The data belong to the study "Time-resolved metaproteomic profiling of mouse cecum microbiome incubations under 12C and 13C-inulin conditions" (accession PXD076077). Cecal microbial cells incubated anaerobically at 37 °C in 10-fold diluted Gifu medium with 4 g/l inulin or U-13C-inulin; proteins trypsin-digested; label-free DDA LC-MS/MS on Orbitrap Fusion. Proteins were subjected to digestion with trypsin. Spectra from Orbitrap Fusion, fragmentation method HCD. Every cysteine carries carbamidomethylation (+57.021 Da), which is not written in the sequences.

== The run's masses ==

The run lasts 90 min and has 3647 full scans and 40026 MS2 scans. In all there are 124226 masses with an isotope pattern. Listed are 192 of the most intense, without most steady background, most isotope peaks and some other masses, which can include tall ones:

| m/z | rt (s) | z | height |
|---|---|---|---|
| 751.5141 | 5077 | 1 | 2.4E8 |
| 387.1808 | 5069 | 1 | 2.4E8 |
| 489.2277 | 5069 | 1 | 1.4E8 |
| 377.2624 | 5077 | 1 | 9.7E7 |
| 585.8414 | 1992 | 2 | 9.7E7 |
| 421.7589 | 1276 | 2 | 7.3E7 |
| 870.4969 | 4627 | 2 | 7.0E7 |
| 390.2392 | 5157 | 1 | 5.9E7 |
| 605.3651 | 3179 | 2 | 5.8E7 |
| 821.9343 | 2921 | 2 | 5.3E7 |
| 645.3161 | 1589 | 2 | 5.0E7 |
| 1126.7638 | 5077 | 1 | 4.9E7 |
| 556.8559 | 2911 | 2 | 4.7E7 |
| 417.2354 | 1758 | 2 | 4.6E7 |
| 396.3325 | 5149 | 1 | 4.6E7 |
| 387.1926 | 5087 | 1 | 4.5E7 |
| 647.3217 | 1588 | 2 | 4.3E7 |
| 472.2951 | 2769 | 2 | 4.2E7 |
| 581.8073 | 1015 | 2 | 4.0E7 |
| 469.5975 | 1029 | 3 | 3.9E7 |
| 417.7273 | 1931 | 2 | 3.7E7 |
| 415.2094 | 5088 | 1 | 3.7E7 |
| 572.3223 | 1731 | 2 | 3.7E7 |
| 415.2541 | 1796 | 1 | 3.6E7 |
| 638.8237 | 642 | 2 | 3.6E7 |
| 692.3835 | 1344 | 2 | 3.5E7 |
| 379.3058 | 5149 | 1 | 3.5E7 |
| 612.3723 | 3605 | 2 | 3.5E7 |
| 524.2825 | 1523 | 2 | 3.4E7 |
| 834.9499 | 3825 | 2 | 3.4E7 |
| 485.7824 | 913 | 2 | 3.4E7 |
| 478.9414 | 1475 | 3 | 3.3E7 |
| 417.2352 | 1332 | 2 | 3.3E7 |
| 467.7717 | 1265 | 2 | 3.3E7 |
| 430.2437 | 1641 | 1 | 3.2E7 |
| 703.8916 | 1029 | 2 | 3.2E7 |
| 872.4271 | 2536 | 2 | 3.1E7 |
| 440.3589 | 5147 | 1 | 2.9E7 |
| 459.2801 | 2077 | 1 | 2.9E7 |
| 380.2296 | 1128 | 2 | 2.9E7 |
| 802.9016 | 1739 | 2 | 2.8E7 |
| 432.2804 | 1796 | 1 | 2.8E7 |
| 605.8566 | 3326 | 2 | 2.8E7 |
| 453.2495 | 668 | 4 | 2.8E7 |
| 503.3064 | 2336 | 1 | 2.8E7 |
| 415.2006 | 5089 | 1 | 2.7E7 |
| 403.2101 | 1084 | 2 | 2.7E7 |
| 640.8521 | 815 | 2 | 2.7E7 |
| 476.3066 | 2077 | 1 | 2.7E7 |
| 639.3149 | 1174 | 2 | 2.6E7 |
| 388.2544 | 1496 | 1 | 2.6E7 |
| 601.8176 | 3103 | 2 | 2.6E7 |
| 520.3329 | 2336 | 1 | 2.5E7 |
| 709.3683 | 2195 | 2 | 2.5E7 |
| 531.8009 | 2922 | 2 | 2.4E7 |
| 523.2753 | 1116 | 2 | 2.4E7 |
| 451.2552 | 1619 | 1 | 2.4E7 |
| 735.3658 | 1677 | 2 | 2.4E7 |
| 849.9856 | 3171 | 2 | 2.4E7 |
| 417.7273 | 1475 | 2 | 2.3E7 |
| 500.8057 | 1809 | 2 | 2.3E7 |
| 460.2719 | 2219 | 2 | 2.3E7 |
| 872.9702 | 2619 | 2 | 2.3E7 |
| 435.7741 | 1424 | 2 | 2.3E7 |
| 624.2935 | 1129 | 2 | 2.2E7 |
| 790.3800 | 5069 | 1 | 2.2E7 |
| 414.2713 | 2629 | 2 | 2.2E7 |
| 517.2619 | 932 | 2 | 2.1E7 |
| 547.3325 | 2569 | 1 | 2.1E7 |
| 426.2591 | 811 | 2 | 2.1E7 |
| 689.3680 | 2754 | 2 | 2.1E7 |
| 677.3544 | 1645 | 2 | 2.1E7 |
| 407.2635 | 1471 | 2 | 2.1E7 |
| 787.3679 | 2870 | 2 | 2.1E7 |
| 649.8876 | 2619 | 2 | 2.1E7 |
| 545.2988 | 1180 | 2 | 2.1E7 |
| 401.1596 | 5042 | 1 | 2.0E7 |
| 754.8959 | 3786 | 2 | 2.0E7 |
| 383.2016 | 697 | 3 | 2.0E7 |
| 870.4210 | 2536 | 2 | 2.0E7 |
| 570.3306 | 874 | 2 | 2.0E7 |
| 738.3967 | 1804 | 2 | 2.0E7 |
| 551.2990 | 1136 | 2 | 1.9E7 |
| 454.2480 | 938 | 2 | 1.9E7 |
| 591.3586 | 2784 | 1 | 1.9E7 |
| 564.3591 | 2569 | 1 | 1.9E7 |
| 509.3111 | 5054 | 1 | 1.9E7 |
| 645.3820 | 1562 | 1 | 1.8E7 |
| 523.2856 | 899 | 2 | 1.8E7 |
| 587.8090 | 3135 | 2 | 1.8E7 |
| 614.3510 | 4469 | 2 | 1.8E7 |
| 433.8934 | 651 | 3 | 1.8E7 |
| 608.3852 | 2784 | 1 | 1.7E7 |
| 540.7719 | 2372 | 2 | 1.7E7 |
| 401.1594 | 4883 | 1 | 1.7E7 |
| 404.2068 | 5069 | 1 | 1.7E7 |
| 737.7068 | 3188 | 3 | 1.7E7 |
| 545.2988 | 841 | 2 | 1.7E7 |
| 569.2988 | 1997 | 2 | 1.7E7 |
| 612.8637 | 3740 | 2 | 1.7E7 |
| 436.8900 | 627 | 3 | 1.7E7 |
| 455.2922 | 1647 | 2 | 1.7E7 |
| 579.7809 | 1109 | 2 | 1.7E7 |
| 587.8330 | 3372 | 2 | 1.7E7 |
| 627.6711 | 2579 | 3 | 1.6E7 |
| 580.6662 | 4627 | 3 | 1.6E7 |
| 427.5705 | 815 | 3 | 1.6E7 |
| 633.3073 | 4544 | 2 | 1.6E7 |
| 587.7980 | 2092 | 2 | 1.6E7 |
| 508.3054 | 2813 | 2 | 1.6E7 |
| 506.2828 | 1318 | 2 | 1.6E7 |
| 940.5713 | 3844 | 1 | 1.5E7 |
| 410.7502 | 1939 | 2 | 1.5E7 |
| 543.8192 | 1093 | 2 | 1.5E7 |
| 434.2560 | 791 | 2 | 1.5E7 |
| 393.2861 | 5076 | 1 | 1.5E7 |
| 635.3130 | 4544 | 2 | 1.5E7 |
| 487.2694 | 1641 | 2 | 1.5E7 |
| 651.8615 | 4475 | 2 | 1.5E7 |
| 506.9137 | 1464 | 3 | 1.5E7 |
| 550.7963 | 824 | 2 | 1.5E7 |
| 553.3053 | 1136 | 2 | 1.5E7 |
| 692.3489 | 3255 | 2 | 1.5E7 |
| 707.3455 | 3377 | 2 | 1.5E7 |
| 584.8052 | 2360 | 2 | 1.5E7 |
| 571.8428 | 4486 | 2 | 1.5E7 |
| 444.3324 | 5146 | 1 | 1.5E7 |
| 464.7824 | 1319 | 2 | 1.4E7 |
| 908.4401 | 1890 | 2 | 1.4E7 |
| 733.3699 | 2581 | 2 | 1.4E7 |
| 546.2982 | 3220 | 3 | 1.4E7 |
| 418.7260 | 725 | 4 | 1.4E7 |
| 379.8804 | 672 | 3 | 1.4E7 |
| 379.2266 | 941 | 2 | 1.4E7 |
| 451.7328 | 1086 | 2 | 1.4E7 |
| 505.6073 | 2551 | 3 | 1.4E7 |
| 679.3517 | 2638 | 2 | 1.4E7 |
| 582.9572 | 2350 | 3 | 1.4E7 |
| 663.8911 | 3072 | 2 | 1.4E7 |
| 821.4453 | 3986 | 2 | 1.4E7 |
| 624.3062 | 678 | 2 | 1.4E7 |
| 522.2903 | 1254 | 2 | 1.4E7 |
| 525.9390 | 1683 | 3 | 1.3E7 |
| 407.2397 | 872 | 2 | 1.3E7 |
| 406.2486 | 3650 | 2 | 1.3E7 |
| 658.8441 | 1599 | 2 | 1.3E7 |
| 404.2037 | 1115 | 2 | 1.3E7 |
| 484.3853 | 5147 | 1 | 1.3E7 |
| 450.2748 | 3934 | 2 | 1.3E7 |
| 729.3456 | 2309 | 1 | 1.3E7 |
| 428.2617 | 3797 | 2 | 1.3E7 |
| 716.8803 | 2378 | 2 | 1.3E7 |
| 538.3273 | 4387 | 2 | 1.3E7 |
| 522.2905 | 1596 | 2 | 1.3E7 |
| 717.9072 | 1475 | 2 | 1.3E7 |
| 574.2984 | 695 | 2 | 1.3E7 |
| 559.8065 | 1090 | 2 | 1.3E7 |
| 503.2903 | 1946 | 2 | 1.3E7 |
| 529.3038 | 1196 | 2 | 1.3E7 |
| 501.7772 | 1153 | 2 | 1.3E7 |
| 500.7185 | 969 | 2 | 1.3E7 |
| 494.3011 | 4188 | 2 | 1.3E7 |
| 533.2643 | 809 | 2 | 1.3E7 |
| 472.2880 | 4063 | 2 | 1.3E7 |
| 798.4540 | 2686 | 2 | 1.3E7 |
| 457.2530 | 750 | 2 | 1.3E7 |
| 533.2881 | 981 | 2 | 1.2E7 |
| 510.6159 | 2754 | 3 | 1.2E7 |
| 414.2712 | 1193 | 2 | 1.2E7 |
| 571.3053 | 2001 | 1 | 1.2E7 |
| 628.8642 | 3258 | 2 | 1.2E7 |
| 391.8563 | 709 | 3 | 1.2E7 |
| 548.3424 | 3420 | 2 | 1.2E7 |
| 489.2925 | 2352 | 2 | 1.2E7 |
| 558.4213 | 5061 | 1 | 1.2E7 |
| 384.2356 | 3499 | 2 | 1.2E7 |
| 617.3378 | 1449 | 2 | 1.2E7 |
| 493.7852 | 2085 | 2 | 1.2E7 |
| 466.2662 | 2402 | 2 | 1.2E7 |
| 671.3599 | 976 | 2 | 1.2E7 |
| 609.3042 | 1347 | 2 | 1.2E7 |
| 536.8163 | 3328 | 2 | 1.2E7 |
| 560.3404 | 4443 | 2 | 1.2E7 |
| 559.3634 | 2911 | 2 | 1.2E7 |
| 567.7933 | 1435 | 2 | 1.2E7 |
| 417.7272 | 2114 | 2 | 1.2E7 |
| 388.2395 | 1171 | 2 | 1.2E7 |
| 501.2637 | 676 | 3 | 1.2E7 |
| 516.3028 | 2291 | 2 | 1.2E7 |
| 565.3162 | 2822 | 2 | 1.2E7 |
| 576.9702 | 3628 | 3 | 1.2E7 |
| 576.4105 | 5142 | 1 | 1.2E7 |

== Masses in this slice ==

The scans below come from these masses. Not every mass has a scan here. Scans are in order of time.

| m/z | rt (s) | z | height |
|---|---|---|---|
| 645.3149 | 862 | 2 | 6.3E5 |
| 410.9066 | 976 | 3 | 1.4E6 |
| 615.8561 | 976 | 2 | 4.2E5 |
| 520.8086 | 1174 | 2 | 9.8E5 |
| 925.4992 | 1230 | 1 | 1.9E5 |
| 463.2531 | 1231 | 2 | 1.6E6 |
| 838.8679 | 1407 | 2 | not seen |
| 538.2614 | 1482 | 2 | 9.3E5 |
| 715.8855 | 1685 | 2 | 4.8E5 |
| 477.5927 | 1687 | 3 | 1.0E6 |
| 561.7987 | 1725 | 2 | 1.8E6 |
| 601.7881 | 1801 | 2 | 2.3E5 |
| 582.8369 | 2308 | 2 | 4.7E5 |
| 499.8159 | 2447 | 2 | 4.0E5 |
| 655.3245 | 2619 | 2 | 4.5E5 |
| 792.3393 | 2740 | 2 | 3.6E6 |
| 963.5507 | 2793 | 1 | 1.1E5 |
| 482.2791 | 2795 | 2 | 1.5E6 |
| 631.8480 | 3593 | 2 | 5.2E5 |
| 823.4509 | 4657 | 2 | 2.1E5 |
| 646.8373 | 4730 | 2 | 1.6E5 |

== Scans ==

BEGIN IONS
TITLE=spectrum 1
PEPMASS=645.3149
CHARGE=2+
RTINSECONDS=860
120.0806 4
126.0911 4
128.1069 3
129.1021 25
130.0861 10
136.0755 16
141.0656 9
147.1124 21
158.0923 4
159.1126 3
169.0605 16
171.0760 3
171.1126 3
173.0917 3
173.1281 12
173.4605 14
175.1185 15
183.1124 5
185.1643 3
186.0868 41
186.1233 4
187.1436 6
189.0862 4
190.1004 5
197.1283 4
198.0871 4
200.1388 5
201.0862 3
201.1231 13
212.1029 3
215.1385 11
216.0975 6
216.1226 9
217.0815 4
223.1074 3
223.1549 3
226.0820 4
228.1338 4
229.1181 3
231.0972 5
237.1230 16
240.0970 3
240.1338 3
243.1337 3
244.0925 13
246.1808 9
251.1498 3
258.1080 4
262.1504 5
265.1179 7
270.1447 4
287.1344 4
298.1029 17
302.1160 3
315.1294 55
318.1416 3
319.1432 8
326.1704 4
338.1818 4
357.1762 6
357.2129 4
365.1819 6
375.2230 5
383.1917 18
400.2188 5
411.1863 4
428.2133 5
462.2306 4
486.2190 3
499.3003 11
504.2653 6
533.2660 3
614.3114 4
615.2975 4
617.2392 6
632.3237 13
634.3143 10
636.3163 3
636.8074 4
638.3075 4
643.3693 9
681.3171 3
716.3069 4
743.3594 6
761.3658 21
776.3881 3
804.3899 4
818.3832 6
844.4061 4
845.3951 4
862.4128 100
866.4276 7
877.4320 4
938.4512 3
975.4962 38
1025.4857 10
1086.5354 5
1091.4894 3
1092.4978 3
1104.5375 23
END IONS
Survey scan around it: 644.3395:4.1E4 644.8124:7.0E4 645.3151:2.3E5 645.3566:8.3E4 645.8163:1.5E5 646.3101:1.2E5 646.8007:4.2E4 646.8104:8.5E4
Matched peaks: 147.1124 y1 +K, 246.1808 y2 +V, 375.2230 y3 +E, 504.2653 y4 +E, 632.3237 y5 +Q, 761.3658 y6 +E, 862.4128 y7 +T, 975.4962 y8 +I, 1104.5375 y9 +E, 186.0868 b2 +AN, 315.1294 b3 +E, 428.2133 b4 +I, 129.1021 y1-H2O, 130.0861 y1-NH3, 357.2129 y3-H2O, 614.3114 y5-H2O, 615.2975 y5-NH3, 743.3594 y6-H2O, 844.4061 y7-H2O, 1086.5354 y9-H2O, 169.0605 b2-NH3, 298.1029 b3-NH3, 411.1863 b4-NH3, 158.0923 a2, 287.1344 a3, 400.2188 a4, 187.1436 int. IT-CO, 197.1283 int. IT-H2O, 201.1231 int. EV-CO, 215.1385 int. IT, 216.0975 int. NE-CO, 226.0820 int. NE-H2O, 229.1181 int. EV, 231.0972 int. TE, 240.0970 int. EQ-H2O, 243.1337 int. EI, 244.0925 int. NE, 258.1080 int. EQ, 357.1762 int. NEI, 486.2190 int. QEEV
Interpretation: ANEITEQEEVK, 0.99

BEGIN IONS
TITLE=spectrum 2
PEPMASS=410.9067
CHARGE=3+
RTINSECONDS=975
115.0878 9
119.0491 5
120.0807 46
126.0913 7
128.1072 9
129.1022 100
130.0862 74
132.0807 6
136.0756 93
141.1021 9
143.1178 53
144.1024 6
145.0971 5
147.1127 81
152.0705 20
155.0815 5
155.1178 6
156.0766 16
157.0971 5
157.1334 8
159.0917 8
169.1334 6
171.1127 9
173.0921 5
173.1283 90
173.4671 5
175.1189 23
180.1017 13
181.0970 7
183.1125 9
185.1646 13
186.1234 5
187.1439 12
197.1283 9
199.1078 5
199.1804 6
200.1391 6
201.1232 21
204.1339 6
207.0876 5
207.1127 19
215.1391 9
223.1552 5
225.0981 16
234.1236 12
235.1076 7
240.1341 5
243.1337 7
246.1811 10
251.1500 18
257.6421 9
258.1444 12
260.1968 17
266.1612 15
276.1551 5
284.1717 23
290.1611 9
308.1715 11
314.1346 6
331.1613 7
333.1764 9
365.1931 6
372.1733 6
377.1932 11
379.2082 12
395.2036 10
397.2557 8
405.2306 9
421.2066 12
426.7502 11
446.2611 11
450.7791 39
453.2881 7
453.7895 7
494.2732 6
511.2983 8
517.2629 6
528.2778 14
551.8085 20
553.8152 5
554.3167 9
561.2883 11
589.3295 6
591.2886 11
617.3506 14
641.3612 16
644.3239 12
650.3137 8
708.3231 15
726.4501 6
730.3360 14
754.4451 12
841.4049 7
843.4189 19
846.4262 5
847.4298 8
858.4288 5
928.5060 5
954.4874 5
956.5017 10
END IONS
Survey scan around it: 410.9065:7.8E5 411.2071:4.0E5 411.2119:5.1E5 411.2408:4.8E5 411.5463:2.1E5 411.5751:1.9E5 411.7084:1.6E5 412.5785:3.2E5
Matched peaks: 147.1127 y1 +K, 260.1968 y2 +L, 187.1439 y3++ +L, 450.7791 y7++, 551.8085 y9++ +SD, 331.1613 b3 +KSD, 858.4288 b7, 129.1022 y1-H2O, 130.0862 y1-NH3, 199.1078 b2-NH3, 314.1346 b3-NH3, 841.4049 b7-NH3, 421.2066 b7-NH3++, 954.4874 b8-NH3, 405.2306 p-NH3+++, 372.1733 int. EEL, 528.2778 int. IREE
Interpretation: KSDIREELLK, 0.99

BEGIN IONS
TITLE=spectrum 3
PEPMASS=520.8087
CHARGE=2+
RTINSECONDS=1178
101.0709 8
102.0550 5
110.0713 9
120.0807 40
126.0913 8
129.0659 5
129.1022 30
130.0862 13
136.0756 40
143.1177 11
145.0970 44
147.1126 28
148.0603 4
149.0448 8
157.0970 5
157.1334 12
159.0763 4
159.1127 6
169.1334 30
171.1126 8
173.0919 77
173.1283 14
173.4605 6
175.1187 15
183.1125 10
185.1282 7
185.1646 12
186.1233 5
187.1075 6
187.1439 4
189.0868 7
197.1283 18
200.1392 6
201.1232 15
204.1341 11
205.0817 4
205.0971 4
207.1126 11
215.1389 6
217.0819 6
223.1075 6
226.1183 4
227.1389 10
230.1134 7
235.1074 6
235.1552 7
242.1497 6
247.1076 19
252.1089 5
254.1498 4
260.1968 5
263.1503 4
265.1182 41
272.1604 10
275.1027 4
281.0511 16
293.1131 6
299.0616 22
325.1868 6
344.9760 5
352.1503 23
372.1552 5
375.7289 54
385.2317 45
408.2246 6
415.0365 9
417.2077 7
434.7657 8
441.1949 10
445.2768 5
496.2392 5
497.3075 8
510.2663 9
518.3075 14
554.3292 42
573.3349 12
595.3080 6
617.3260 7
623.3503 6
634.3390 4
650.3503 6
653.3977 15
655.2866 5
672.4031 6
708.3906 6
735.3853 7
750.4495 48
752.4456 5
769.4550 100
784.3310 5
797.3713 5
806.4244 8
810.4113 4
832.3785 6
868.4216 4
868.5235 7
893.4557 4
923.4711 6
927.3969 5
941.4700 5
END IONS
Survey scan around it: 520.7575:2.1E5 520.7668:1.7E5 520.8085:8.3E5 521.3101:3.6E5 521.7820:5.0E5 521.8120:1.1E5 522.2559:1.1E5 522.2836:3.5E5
Matched peaks: 147.1126 y1 +K, 260.1968 y2 +L, 445.2768 y4 +NA, 573.3349 y5 +Q, 672.4031 y6 +V, 769.4550 y7 +P, 385.2317 y7++, 868.5235 y8 +V, 434.7657 y8++, 173.0919 b2 +TA, 272.1604 b3 +V, 129.1022 y1-H2O, 130.0862 y1-NH3, 254.1498 b3-H2O, 145.0970 a2, 325.1868 int. PVQ, 510.2663 int. PVQNA, 623.3503 int. PVQNAL, 101.0709 imm Q
Interpretation: TAVPVQNALK, 0.99

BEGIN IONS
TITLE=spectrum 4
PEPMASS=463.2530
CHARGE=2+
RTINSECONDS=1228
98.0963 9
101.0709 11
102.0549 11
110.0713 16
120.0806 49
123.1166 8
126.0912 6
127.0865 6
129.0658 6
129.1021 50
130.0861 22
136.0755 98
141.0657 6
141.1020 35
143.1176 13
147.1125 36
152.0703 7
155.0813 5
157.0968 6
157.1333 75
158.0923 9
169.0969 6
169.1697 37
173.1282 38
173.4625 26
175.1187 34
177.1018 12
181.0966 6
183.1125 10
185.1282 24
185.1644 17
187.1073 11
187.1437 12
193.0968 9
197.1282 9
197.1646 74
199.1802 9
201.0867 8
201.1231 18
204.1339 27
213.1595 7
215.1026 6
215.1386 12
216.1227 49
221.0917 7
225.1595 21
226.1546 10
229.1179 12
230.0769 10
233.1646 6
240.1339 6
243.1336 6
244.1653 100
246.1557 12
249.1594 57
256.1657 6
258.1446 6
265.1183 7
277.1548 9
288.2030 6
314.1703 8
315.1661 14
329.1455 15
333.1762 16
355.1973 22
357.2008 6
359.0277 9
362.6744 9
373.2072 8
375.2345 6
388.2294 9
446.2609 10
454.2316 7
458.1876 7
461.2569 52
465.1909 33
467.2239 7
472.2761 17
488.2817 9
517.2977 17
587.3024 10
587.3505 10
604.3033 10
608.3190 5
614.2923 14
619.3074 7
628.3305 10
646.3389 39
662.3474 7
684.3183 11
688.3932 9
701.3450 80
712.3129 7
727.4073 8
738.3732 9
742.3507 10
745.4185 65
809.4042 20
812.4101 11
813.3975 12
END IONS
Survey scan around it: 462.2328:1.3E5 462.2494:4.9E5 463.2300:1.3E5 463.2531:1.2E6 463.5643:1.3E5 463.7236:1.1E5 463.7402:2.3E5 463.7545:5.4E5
Matched peaks: 147.1125 y1 +K, 244.1653 y2 +P, 373.2072 y3 +E, 472.2761 y4 +V, 587.3024 y5 +D, 169.0969 b2 +AP, 454.2316 b5 +VAD, 129.1021 y1-H2O, 130.0861 y1-NH3, 226.1546 y2-H2O, 355.1973 y3-H2O, 141.1020 a2, 102.0549 imm E
Interpretation: APVADVEPK, 0.90

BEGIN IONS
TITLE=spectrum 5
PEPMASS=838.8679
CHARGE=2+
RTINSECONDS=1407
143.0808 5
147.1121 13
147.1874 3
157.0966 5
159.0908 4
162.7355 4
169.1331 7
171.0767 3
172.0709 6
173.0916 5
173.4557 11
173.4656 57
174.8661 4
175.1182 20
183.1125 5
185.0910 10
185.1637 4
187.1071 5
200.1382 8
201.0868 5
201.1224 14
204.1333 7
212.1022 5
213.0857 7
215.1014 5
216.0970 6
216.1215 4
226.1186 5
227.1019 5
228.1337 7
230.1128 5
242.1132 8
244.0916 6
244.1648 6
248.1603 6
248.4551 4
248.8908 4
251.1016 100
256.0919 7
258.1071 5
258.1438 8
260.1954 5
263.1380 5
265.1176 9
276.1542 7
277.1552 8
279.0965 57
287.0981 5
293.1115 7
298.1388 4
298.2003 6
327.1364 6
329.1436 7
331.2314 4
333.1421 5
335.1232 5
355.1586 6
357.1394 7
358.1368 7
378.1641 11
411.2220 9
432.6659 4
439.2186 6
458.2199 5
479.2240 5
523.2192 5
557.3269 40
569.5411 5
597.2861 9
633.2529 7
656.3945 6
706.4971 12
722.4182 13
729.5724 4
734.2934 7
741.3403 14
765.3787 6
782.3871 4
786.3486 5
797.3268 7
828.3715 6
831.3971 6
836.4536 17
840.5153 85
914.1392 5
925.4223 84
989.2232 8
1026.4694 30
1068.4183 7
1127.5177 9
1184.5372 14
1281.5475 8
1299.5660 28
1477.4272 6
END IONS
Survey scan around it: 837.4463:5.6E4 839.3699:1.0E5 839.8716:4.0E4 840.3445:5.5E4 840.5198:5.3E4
Matched peaks: 147.1121 y1 +K, 276.1542 y2 +E, 439.2186 y3 +Y, 597.2861 y5 +SA, 1127.5177 y11, 1184.5372 y12 +G, 1299.5660 y13 +D, 279.0965 b2 +DY, 378.1641 b3 +V, 258.1438 y2-H2O, 1281.5475 y13-H2O, 251.1016 a2, 242.1132 int. PSG, 333.1421 int. SGTS
Interpretation: DYVDGSTPSGTSAYEK, 0.90; or DYVDGTSPSGTSAYEK, 0.05

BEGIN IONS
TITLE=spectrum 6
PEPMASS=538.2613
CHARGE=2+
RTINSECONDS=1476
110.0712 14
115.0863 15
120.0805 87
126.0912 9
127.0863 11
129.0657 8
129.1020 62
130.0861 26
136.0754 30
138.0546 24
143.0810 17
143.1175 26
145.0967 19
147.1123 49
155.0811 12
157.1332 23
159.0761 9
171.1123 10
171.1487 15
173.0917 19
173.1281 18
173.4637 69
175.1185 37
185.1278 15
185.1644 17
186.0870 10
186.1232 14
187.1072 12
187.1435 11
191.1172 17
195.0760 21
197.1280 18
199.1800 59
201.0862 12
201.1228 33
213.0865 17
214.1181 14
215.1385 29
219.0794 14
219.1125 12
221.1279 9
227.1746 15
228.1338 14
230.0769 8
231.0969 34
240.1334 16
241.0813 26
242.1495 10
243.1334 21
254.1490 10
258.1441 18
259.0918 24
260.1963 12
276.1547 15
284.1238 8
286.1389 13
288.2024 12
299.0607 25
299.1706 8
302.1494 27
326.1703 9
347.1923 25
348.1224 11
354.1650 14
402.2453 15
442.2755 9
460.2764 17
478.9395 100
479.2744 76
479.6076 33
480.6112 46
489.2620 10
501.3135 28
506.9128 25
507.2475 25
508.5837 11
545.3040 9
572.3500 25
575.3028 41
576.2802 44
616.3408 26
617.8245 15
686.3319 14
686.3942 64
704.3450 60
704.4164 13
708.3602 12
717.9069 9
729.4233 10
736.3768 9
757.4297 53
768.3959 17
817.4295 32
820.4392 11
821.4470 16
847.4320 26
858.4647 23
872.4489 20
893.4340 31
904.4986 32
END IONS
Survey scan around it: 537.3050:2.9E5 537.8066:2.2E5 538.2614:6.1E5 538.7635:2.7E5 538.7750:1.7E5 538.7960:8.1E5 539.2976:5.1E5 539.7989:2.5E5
Matched peaks: 147.1123 y1 +K, 276.1547 y2 +E, 347.1923 y3 +A, 460.2764 y4 +L, 575.3028 y5 +D, 704.3450 y6 +E, 817.4295 y7 +I, 259.0918 b2 +EE, 129.1020 y1-H2O, 130.0861 y1-NH3, 258.1441 y2-H2O, 686.3319 y6-H2O, 241.0813 b2-H2O, 354.1650 b3-H2O, 231.0969 a2
Interpretation: EEIEDLAEK, 0.99

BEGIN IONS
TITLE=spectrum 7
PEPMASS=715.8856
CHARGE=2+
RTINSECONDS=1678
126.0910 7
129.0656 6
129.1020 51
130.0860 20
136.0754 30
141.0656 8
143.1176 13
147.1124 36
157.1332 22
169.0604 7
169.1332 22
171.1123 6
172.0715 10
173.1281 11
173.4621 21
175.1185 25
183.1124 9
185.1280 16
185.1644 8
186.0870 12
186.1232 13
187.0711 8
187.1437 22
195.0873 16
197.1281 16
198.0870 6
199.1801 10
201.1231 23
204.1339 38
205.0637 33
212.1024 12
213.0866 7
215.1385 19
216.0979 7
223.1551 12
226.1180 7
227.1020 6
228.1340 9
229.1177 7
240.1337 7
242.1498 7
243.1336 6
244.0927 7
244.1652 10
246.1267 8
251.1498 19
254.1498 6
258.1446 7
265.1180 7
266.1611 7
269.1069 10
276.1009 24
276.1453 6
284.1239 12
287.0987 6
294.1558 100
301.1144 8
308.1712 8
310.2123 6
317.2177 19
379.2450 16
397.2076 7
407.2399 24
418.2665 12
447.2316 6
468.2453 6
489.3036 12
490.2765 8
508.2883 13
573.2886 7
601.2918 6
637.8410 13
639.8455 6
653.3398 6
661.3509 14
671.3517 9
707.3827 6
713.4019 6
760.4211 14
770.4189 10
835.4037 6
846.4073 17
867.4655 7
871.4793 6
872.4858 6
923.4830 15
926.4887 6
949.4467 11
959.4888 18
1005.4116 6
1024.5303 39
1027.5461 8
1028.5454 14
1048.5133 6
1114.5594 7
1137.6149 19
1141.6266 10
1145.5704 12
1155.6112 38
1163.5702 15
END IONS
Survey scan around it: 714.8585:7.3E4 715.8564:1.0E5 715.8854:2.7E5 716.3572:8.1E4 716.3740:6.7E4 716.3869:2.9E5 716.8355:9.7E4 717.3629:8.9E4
Matched peaks: 147.1124 y1 +K, 204.1339 y2 +G, 317.2177 y3 +L, 418.2665 y4 +T, 489.3036 y5 +A, 661.3509 y7 +GD, 760.4211 y8 +V, 923.4830 y9 +Y, 1024.5303 y10 +T, 1137.6149 y11 +L, 637.8410 y12++ +H, 294.1558 b3 +VGH, 407.2399 b4 +L, 508.2883 b5 +T, 671.3517 b6 +Y, 770.4189 b7 +V, 1114.5594 b11, 130.0860 y1-NH3, 186.1232 y2-H2O, 276.1453 b3-H2O, 490.2765 b5-H2O, 653.3398 b6-H2O, 129.1020 a2, 266.1611 a3, 379.2450 a4, 244.0927 int. GDA, 308.1712 int. GHL, 136.0754 imm Y
Interpretation: VGHLTYVGDATLGK, 0.99

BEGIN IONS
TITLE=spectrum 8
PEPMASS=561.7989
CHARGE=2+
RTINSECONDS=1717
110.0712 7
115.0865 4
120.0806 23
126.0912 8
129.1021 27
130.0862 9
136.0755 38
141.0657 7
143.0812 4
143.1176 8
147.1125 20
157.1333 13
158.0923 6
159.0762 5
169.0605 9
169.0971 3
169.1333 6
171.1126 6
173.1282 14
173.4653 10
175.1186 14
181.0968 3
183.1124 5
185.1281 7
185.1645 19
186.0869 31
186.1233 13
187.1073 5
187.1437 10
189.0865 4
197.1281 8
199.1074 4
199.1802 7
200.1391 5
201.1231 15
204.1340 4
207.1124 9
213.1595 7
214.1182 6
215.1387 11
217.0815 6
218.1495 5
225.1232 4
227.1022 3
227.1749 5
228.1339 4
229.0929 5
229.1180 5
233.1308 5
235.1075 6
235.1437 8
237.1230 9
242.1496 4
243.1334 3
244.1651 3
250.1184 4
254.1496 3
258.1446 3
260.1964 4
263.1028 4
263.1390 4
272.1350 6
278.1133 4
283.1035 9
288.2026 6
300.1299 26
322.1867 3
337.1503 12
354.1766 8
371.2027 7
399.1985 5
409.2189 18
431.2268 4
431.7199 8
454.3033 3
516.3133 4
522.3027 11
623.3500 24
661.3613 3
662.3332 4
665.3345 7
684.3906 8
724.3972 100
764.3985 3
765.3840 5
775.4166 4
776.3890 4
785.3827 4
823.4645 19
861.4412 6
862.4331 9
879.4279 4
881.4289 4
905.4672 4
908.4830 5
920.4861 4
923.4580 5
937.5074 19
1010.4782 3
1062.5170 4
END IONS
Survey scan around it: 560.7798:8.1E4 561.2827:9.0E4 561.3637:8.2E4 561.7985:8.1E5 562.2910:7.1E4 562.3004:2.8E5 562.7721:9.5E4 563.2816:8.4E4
Matched peaks: 175.1186 y1 +R, 322.1867 y2 +F, 409.2189 y3 +S, 522.3027 y4 +I, 623.3500 y5 +T, 724.3972 y6 +T, 823.4645 y7 +V, 937.5074 y8 +N, 186.0869 b2 +AN, 300.1299 b3 +N, 399.1985 b4 +V, 920.4861 y8-NH3, 169.0605 b2-NH3, 283.1035 b3-NH3, 158.0923 a2, 272.1350 a3, 371.2027 a4, 120.0806 imm F
Interpretation: ANNVTTISFR, 0.99

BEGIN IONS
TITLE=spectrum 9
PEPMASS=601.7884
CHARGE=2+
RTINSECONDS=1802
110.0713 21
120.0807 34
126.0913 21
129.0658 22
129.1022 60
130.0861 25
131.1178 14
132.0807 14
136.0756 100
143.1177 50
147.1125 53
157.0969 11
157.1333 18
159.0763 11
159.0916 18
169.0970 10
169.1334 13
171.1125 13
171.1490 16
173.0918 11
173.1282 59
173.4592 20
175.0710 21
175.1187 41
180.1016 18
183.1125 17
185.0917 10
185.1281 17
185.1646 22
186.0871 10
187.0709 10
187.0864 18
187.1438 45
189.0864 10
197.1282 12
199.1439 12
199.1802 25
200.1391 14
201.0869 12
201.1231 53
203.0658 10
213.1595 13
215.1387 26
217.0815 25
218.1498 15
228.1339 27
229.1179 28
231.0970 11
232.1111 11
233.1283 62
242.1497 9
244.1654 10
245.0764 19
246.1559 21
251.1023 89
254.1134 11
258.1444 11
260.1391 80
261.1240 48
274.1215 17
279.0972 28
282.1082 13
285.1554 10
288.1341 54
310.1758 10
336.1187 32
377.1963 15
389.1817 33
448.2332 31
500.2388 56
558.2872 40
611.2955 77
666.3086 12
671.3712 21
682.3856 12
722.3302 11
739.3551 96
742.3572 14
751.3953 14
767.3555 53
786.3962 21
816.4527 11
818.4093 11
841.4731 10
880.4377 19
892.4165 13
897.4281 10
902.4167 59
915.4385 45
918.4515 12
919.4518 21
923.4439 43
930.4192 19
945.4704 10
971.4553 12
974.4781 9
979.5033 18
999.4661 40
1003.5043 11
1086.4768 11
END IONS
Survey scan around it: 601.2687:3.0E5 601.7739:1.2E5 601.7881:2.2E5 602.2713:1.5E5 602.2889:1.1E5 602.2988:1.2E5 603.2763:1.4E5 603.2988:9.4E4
Matched peaks: 147.1125 y1 +K, 218.1498 y2 +A, 558.2872 y5 +PEN, 671.3712 y6 +L, 786.3962 y7 +D, 915.4385 y8 +E, 288.1341 b2 +TW, 129.1022 y1-H2O, 130.0861 y1-NH3, 200.1391 y2-H2O, 201.1231 y2-NH3, 897.4281 y8-H2O, 260.1391 a2, 389.1817 a3, 159.0916 imm W
Interpretation: TWEDLPENAK, 0.99

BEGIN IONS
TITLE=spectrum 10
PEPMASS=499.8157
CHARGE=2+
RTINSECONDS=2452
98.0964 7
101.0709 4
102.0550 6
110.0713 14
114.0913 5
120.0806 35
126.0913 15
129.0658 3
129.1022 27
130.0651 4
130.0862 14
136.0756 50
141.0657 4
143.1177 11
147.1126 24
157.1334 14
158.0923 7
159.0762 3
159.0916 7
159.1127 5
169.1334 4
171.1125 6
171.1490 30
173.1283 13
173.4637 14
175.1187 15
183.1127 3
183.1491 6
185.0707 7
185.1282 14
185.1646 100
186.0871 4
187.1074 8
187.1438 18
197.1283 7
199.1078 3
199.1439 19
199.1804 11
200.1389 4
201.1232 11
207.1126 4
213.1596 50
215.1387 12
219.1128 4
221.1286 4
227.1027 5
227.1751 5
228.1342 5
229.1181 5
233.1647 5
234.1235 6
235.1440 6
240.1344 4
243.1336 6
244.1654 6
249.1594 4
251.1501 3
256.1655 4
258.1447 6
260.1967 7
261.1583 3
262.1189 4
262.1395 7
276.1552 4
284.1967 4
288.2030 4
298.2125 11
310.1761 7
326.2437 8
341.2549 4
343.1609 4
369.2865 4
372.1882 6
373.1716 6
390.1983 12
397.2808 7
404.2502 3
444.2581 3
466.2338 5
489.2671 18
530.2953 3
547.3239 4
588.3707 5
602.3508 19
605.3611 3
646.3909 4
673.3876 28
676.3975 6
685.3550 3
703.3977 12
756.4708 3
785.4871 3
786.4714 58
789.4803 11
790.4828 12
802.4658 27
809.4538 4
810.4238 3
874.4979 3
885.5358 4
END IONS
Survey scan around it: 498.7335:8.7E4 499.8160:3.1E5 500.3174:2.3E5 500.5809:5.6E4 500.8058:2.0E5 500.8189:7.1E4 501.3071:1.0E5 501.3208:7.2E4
Matched peaks: 147.1126 y1 +K, 262.1395 y2 +D, 390.1983 y3 +Q, 489.2671 y4 +V, 602.3508 y5 +I, 673.3876 y6 +A, 786.4714 y7 +L, 885.5358 y8 +V, 213.1596 b2 +LV, 326.2437 b3 +L, 397.2808 b4 +A, 129.1022 y1-H2O, 130.0862 y1-NH3, 372.1882 y3-H2O, 373.1716 y3-NH3, 185.1646 a2, 369.2865 a4, 284.1967 int. VLA, 343.1609 int. VQD, 101.0709 imm Q
Interpretation: LVLAIVQDK, 0.99
Probably mixed in: VVVDALSGLK [z=2] - 199.1439 b2, 260.1967 y2, 298.2125 b3, 404.2502 y4, 588.3707 y6, 703.3977 y7, 802.4658 y8

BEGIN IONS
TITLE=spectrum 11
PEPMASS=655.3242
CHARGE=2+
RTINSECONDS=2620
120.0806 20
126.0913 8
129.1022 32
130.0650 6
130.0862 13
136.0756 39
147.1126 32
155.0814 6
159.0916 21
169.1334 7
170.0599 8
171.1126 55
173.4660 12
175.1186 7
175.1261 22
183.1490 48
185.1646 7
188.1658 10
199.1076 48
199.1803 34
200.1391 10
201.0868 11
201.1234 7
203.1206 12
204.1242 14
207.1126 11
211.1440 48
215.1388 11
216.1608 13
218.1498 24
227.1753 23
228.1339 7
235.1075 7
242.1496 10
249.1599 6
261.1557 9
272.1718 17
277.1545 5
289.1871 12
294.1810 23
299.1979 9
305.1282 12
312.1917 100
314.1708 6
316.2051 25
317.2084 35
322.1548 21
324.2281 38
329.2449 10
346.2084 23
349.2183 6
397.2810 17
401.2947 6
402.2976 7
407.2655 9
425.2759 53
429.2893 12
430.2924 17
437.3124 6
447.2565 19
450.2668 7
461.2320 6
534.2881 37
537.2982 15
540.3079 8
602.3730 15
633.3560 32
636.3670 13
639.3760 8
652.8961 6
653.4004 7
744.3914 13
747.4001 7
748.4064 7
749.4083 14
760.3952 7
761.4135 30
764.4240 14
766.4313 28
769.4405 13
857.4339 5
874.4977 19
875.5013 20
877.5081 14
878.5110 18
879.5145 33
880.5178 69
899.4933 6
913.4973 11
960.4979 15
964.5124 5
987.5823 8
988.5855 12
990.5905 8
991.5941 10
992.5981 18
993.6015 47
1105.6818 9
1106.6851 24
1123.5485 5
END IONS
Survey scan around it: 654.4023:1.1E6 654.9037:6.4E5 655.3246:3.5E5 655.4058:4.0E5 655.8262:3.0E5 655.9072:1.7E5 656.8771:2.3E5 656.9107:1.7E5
Matched peaks: 147.1126 y1 +K, 261.1557 y2 +N, 461.2320 y4 +AE, 960.4979 y9, 1123.5485 y10 +Y, 129.1022 y1-H2O, 130.0862 y1-NH3, 322.1548 a2, 136.0756 imm Y, 159.0916 imm W
Interpretation: WYGVELTAENK, 0.90

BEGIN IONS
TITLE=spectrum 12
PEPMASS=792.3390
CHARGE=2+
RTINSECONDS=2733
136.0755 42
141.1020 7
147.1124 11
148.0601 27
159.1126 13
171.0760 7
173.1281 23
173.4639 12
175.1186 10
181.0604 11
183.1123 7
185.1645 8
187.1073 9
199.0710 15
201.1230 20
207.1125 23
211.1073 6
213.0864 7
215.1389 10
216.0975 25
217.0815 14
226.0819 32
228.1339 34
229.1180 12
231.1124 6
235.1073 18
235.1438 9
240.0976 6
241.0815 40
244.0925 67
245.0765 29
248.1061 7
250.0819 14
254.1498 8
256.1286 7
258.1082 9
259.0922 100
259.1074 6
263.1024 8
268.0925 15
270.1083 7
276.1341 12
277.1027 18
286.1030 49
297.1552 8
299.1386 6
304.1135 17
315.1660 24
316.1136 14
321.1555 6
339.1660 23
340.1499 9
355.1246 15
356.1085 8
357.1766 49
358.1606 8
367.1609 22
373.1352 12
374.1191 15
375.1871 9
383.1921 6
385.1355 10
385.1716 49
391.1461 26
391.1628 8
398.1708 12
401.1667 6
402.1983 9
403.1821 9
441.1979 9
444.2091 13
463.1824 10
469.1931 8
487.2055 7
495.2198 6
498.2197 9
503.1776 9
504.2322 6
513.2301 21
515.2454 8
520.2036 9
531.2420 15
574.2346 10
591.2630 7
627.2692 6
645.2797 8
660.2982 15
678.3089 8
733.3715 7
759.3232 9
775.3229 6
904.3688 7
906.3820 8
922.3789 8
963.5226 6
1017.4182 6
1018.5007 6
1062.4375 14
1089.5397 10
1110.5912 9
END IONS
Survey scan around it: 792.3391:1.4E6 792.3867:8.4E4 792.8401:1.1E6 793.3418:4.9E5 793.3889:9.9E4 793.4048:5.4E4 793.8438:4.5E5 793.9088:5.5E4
Matched peaks: 148.0601 y1 +E, 277.1027 y2 +E, 391.1461 y3 +N, 504.2322 y4 +L, 591.2630 y5 +S, 217.0815 b2 +ES, 304.1135 b3 +S, 403.1821 b4 +V, 531.2420 b5 +Q, 678.3089 b6 +F, 922.3789 b8 +DE, 259.0922 y2-H2O, 373.1352 y3-H2O, 374.1191 y3-NH3, 487.2055 y4-NH3, 574.2346 y5-NH3, 199.0710 b2-H2O, 286.1030 b3-H2O, 385.1716 b4-H2O, 513.2301 b5-H2O, 660.2982 b6-H2O, 775.3229 b7-H2O, 904.3688 b8-H2O, 1062.4375 b10-H2O, 375.1871 a4, 297.1552 int. SVQ-H2O, 315.1660 int. SVQ, 316.1136 int. DEA, 339.1660 int. LNE-H2O, 357.1766 int. LNE, 391.1628 int. QFD, 402.1983 int. SSVQ, 444.2091 int. SLNE, 463.1824 int. FDEA, 520.2036 int. QFDE
Interpretation: ESSVQFDEASLNEE, 0.99

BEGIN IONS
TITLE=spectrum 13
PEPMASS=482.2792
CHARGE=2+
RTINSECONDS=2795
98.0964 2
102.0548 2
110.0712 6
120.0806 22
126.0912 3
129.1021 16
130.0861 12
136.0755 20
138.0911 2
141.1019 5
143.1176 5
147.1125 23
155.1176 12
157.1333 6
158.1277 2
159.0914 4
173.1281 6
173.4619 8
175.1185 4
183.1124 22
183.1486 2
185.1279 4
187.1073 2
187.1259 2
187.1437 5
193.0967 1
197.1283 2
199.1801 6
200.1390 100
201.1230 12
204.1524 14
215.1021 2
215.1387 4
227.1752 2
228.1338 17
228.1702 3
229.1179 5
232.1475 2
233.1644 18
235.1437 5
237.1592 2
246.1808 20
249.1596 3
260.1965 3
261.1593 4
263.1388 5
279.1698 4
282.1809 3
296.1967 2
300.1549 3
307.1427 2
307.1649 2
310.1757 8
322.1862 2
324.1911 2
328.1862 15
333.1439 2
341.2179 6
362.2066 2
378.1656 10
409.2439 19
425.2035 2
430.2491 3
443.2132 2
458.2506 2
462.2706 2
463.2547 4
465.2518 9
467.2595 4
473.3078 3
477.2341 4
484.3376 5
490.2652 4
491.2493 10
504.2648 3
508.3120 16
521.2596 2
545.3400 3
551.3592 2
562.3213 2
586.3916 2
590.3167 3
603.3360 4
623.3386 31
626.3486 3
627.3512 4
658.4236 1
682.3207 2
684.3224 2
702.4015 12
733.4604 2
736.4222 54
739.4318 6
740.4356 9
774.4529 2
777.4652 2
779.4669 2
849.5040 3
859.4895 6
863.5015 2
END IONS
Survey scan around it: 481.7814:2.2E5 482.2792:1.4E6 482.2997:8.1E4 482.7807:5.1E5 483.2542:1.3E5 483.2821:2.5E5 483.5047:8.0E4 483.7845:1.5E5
Matched peaks: 147.1125 y1 +K, 246.1808 y2 +V, 409.2439 y3 +Y, 508.3120 y4 +V, 623.3386 y5 +D, 736.4222 y6 +L, 849.5040 y7 +L, 228.1338 b2 +NL, 341.2179 b3 +L, 129.1021 y1-H2O, 130.0861 y1-NH3, 228.1702 y2-H2O, 324.1911 b3-NH3, 200.1390 a2, 187.1073 int. DV-CO, 199.1801 int. LL-CO, 201.1230 int. LD-CO, 215.1021 int. DV, 227.1752 int. LL, 229.1179 int. LD, 235.1437 int. VY-CO, 263.1388 int. VY, 328.1862 int. LDV, 362.2066 int. VYV, 378.1656 int. DVY, 477.2341 int. DVYV, 491.2493 int. LDVY, 136.0755 imm Y
Interpretation: NLLDVYVK, 0.98

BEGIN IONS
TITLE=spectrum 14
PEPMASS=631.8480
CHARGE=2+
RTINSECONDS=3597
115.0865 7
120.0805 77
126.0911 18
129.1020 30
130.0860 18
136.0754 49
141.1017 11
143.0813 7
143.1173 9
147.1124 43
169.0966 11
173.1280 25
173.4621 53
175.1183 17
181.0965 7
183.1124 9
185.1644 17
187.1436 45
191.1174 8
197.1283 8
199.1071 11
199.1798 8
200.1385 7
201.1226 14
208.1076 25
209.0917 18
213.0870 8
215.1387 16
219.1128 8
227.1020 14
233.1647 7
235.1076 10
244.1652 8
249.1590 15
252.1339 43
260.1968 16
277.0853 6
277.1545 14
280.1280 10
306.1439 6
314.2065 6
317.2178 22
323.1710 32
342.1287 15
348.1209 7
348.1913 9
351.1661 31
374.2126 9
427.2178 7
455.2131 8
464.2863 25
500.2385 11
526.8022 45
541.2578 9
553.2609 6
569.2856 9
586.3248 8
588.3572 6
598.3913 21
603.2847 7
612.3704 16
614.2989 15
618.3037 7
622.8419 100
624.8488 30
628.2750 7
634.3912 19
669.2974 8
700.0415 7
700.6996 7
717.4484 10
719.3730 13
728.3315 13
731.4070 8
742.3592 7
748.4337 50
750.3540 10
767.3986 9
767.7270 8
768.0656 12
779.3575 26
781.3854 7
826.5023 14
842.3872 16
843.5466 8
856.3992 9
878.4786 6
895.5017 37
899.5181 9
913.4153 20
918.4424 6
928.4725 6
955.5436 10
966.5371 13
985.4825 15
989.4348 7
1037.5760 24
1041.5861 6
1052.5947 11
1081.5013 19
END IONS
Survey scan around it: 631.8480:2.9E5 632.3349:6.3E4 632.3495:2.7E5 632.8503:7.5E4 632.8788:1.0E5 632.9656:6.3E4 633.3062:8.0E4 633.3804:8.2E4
Matched peaks: 147.1124 y1 +K, 260.1968 y2 +I, 317.2178 y3 +G, 464.2863 y4 +F, 634.3912 y6 +GI, 748.4337 y7 +N, 895.5017 y8 +F, 966.5371 y9 +A, 1037.5760 y10 +A, 129.1020 y1-H2O, 130.0860 y1-NH3, 731.4070 y7-NH3, 878.4786 y8-NH3, 208.1076 b2-H2O, 209.0917 b2-NH3, 280.1280 b3-NH3, 351.1661 b4-NH3, 669.2974 b7-NH3, 928.4725 b9-H2O, 985.4825 b10-H2O, 622.8419 p-H2O++, 120.0805 imm F
Interpretation: QPAAFNGIFGIK, 0.99

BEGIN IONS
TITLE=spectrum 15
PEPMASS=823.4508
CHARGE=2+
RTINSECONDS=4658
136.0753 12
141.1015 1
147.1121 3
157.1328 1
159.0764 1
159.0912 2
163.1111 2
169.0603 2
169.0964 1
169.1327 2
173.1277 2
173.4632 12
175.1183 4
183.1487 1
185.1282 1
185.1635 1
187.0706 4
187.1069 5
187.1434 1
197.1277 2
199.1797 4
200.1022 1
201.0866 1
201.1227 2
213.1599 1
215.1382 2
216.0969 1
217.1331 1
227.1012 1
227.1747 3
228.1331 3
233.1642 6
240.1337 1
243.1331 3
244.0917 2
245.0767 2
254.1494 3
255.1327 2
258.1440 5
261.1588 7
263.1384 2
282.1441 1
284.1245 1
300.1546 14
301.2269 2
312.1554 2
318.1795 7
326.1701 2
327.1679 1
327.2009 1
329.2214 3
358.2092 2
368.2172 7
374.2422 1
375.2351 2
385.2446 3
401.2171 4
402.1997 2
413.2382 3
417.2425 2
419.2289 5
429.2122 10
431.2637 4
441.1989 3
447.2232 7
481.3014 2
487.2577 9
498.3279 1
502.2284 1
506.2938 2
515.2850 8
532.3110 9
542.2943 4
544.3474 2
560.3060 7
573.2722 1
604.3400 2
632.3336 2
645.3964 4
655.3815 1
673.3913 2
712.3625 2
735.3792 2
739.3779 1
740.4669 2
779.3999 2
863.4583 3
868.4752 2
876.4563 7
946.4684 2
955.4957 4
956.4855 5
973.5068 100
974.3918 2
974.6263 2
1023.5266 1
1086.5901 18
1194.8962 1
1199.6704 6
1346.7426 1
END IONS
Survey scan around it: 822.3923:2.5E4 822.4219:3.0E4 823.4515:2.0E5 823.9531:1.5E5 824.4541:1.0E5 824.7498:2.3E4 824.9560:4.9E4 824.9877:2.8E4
Matched peaks: 175.1183 y1 +R, 375.2351 y3 +IS, 632.3336 y6 +GAE, 779.3999 y7 +F, 876.4563 y8 +P, 973.5068 y9 +P, 487.2577 y9++, 1086.5901 y10 +L, 1199.6704 y11 +L, 1346.7426 y12 +F, 187.0706 b2 +EG, 300.1546 b3 +L, 447.2232 b4 +F, 560.3060 b5 +L, 673.3913 b6 +L, 358.2092 y3-NH3, 955.4957 y9-H2O, 956.4855 y9-NH3, 169.0603 b2-H2O, 282.1441 b3-H2O, 429.2122 b4-H2O, 542.2943 b5-H2O, 655.3815 b6-H2O, 159.0764 a2, 419.2289 a4, 532.3110 a5, 645.3964 a6, 173.1277 int. IS-CO, 199.1797 int. LL-CO, 201.0866 int. AE, 201.1227 int. IS, 215.1382 int. EI-CO, 227.1747 int. LL, 233.1642 int. LF-CO, 243.1331 int. EI, 261.1588 int. LF, 318.1795 int. GLF, 374.2422 int. LFL, 431.2637 int. GLFL, 502.2284 int. PFGAE
Interpretation: EGLFLLPPFGAEISR, 0.99

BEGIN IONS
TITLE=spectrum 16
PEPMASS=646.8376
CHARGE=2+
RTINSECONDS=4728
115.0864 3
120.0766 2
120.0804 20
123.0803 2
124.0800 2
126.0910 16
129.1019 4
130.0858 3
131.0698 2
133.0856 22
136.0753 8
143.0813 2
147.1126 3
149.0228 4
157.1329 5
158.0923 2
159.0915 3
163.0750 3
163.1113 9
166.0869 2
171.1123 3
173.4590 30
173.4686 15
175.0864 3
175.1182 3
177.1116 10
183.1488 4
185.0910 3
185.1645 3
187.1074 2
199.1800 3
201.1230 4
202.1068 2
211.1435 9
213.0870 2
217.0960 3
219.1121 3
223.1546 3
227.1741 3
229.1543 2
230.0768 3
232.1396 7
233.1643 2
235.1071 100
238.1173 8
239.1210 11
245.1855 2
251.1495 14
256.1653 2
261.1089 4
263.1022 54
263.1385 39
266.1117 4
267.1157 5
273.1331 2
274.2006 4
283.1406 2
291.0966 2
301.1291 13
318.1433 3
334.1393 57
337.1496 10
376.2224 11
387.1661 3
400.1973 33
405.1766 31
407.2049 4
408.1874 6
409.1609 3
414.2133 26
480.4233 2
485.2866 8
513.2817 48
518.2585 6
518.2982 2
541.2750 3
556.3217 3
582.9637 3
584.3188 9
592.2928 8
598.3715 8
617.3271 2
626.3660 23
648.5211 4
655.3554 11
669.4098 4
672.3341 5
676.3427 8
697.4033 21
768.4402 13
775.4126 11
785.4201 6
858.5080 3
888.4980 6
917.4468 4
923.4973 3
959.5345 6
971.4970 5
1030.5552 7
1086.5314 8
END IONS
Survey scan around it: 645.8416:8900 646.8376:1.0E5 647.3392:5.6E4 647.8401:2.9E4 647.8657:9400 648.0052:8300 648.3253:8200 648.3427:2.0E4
Matched peaks: 166.0869 y1 +F, 263.1385 y2 +P, 376.2224 y3 +L, 513.2817 y4 +H, 676.3427 y5 +Y, 775.4126 y6 +V, 888.4980 y7 +I, 959.5345 y8 +A, 263.1022 b2 +DF, 334.1393 b3 +A, 405.1766 b4 +A, 518.2585 b5 +I, 617.3271 b6 +V, 917.4468 b8 +YH, 387.1661 b4-H2O, 235.1071 a2, 115.0864 int. AA-CO, 143.0813 int. AA, 183.1488 int. LP-CO, 211.1435 int. LP, 219.1121 int. FA, 223.1546 int. HL-CO, 251.1495 int. HL, 256.1653 int. AAI, 273.1331 int. YH-CO, 301.1291 int. YH, 400.1973 int. VYH, 414.2133 int. YHL, 120.0804 imm F, 136.0753 imm Y
Interpretation: DFAAIVYHLPF, 0.99

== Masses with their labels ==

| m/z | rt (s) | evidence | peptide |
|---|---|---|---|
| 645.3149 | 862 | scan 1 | ANEITEQEEVK |
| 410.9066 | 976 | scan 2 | KSDIREELLK |
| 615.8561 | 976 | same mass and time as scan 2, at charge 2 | KSDIREELLK |
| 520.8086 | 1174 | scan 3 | TAVPVQNALK |
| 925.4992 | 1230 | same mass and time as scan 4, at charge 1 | APVADVEPK |
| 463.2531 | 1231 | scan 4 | APVADVEPK |
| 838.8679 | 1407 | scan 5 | DYVDGSTPSGTSAYEK |
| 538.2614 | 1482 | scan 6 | EEIEDLAEK |
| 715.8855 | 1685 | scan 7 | VGHLTYVGDATLGK |
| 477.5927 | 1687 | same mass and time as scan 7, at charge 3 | VGHLTYVGDATLGK |
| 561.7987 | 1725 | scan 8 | ANNVTTISFR |
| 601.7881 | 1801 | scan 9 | TWEDLPENAK |
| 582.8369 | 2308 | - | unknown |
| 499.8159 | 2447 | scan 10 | LVLAIVQDK |
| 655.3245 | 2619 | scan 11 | WYGVELTAENK |
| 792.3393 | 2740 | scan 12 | ESSVQFDEASLNEE |
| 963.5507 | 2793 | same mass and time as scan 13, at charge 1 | NLLDVYVK |
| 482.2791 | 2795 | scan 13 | NLLDVYVK |
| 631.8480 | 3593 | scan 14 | QPAAFNGIFGIK |
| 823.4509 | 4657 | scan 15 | EGLFLLPPFGAEISR |
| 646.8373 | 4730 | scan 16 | DFAAIVYHLPF |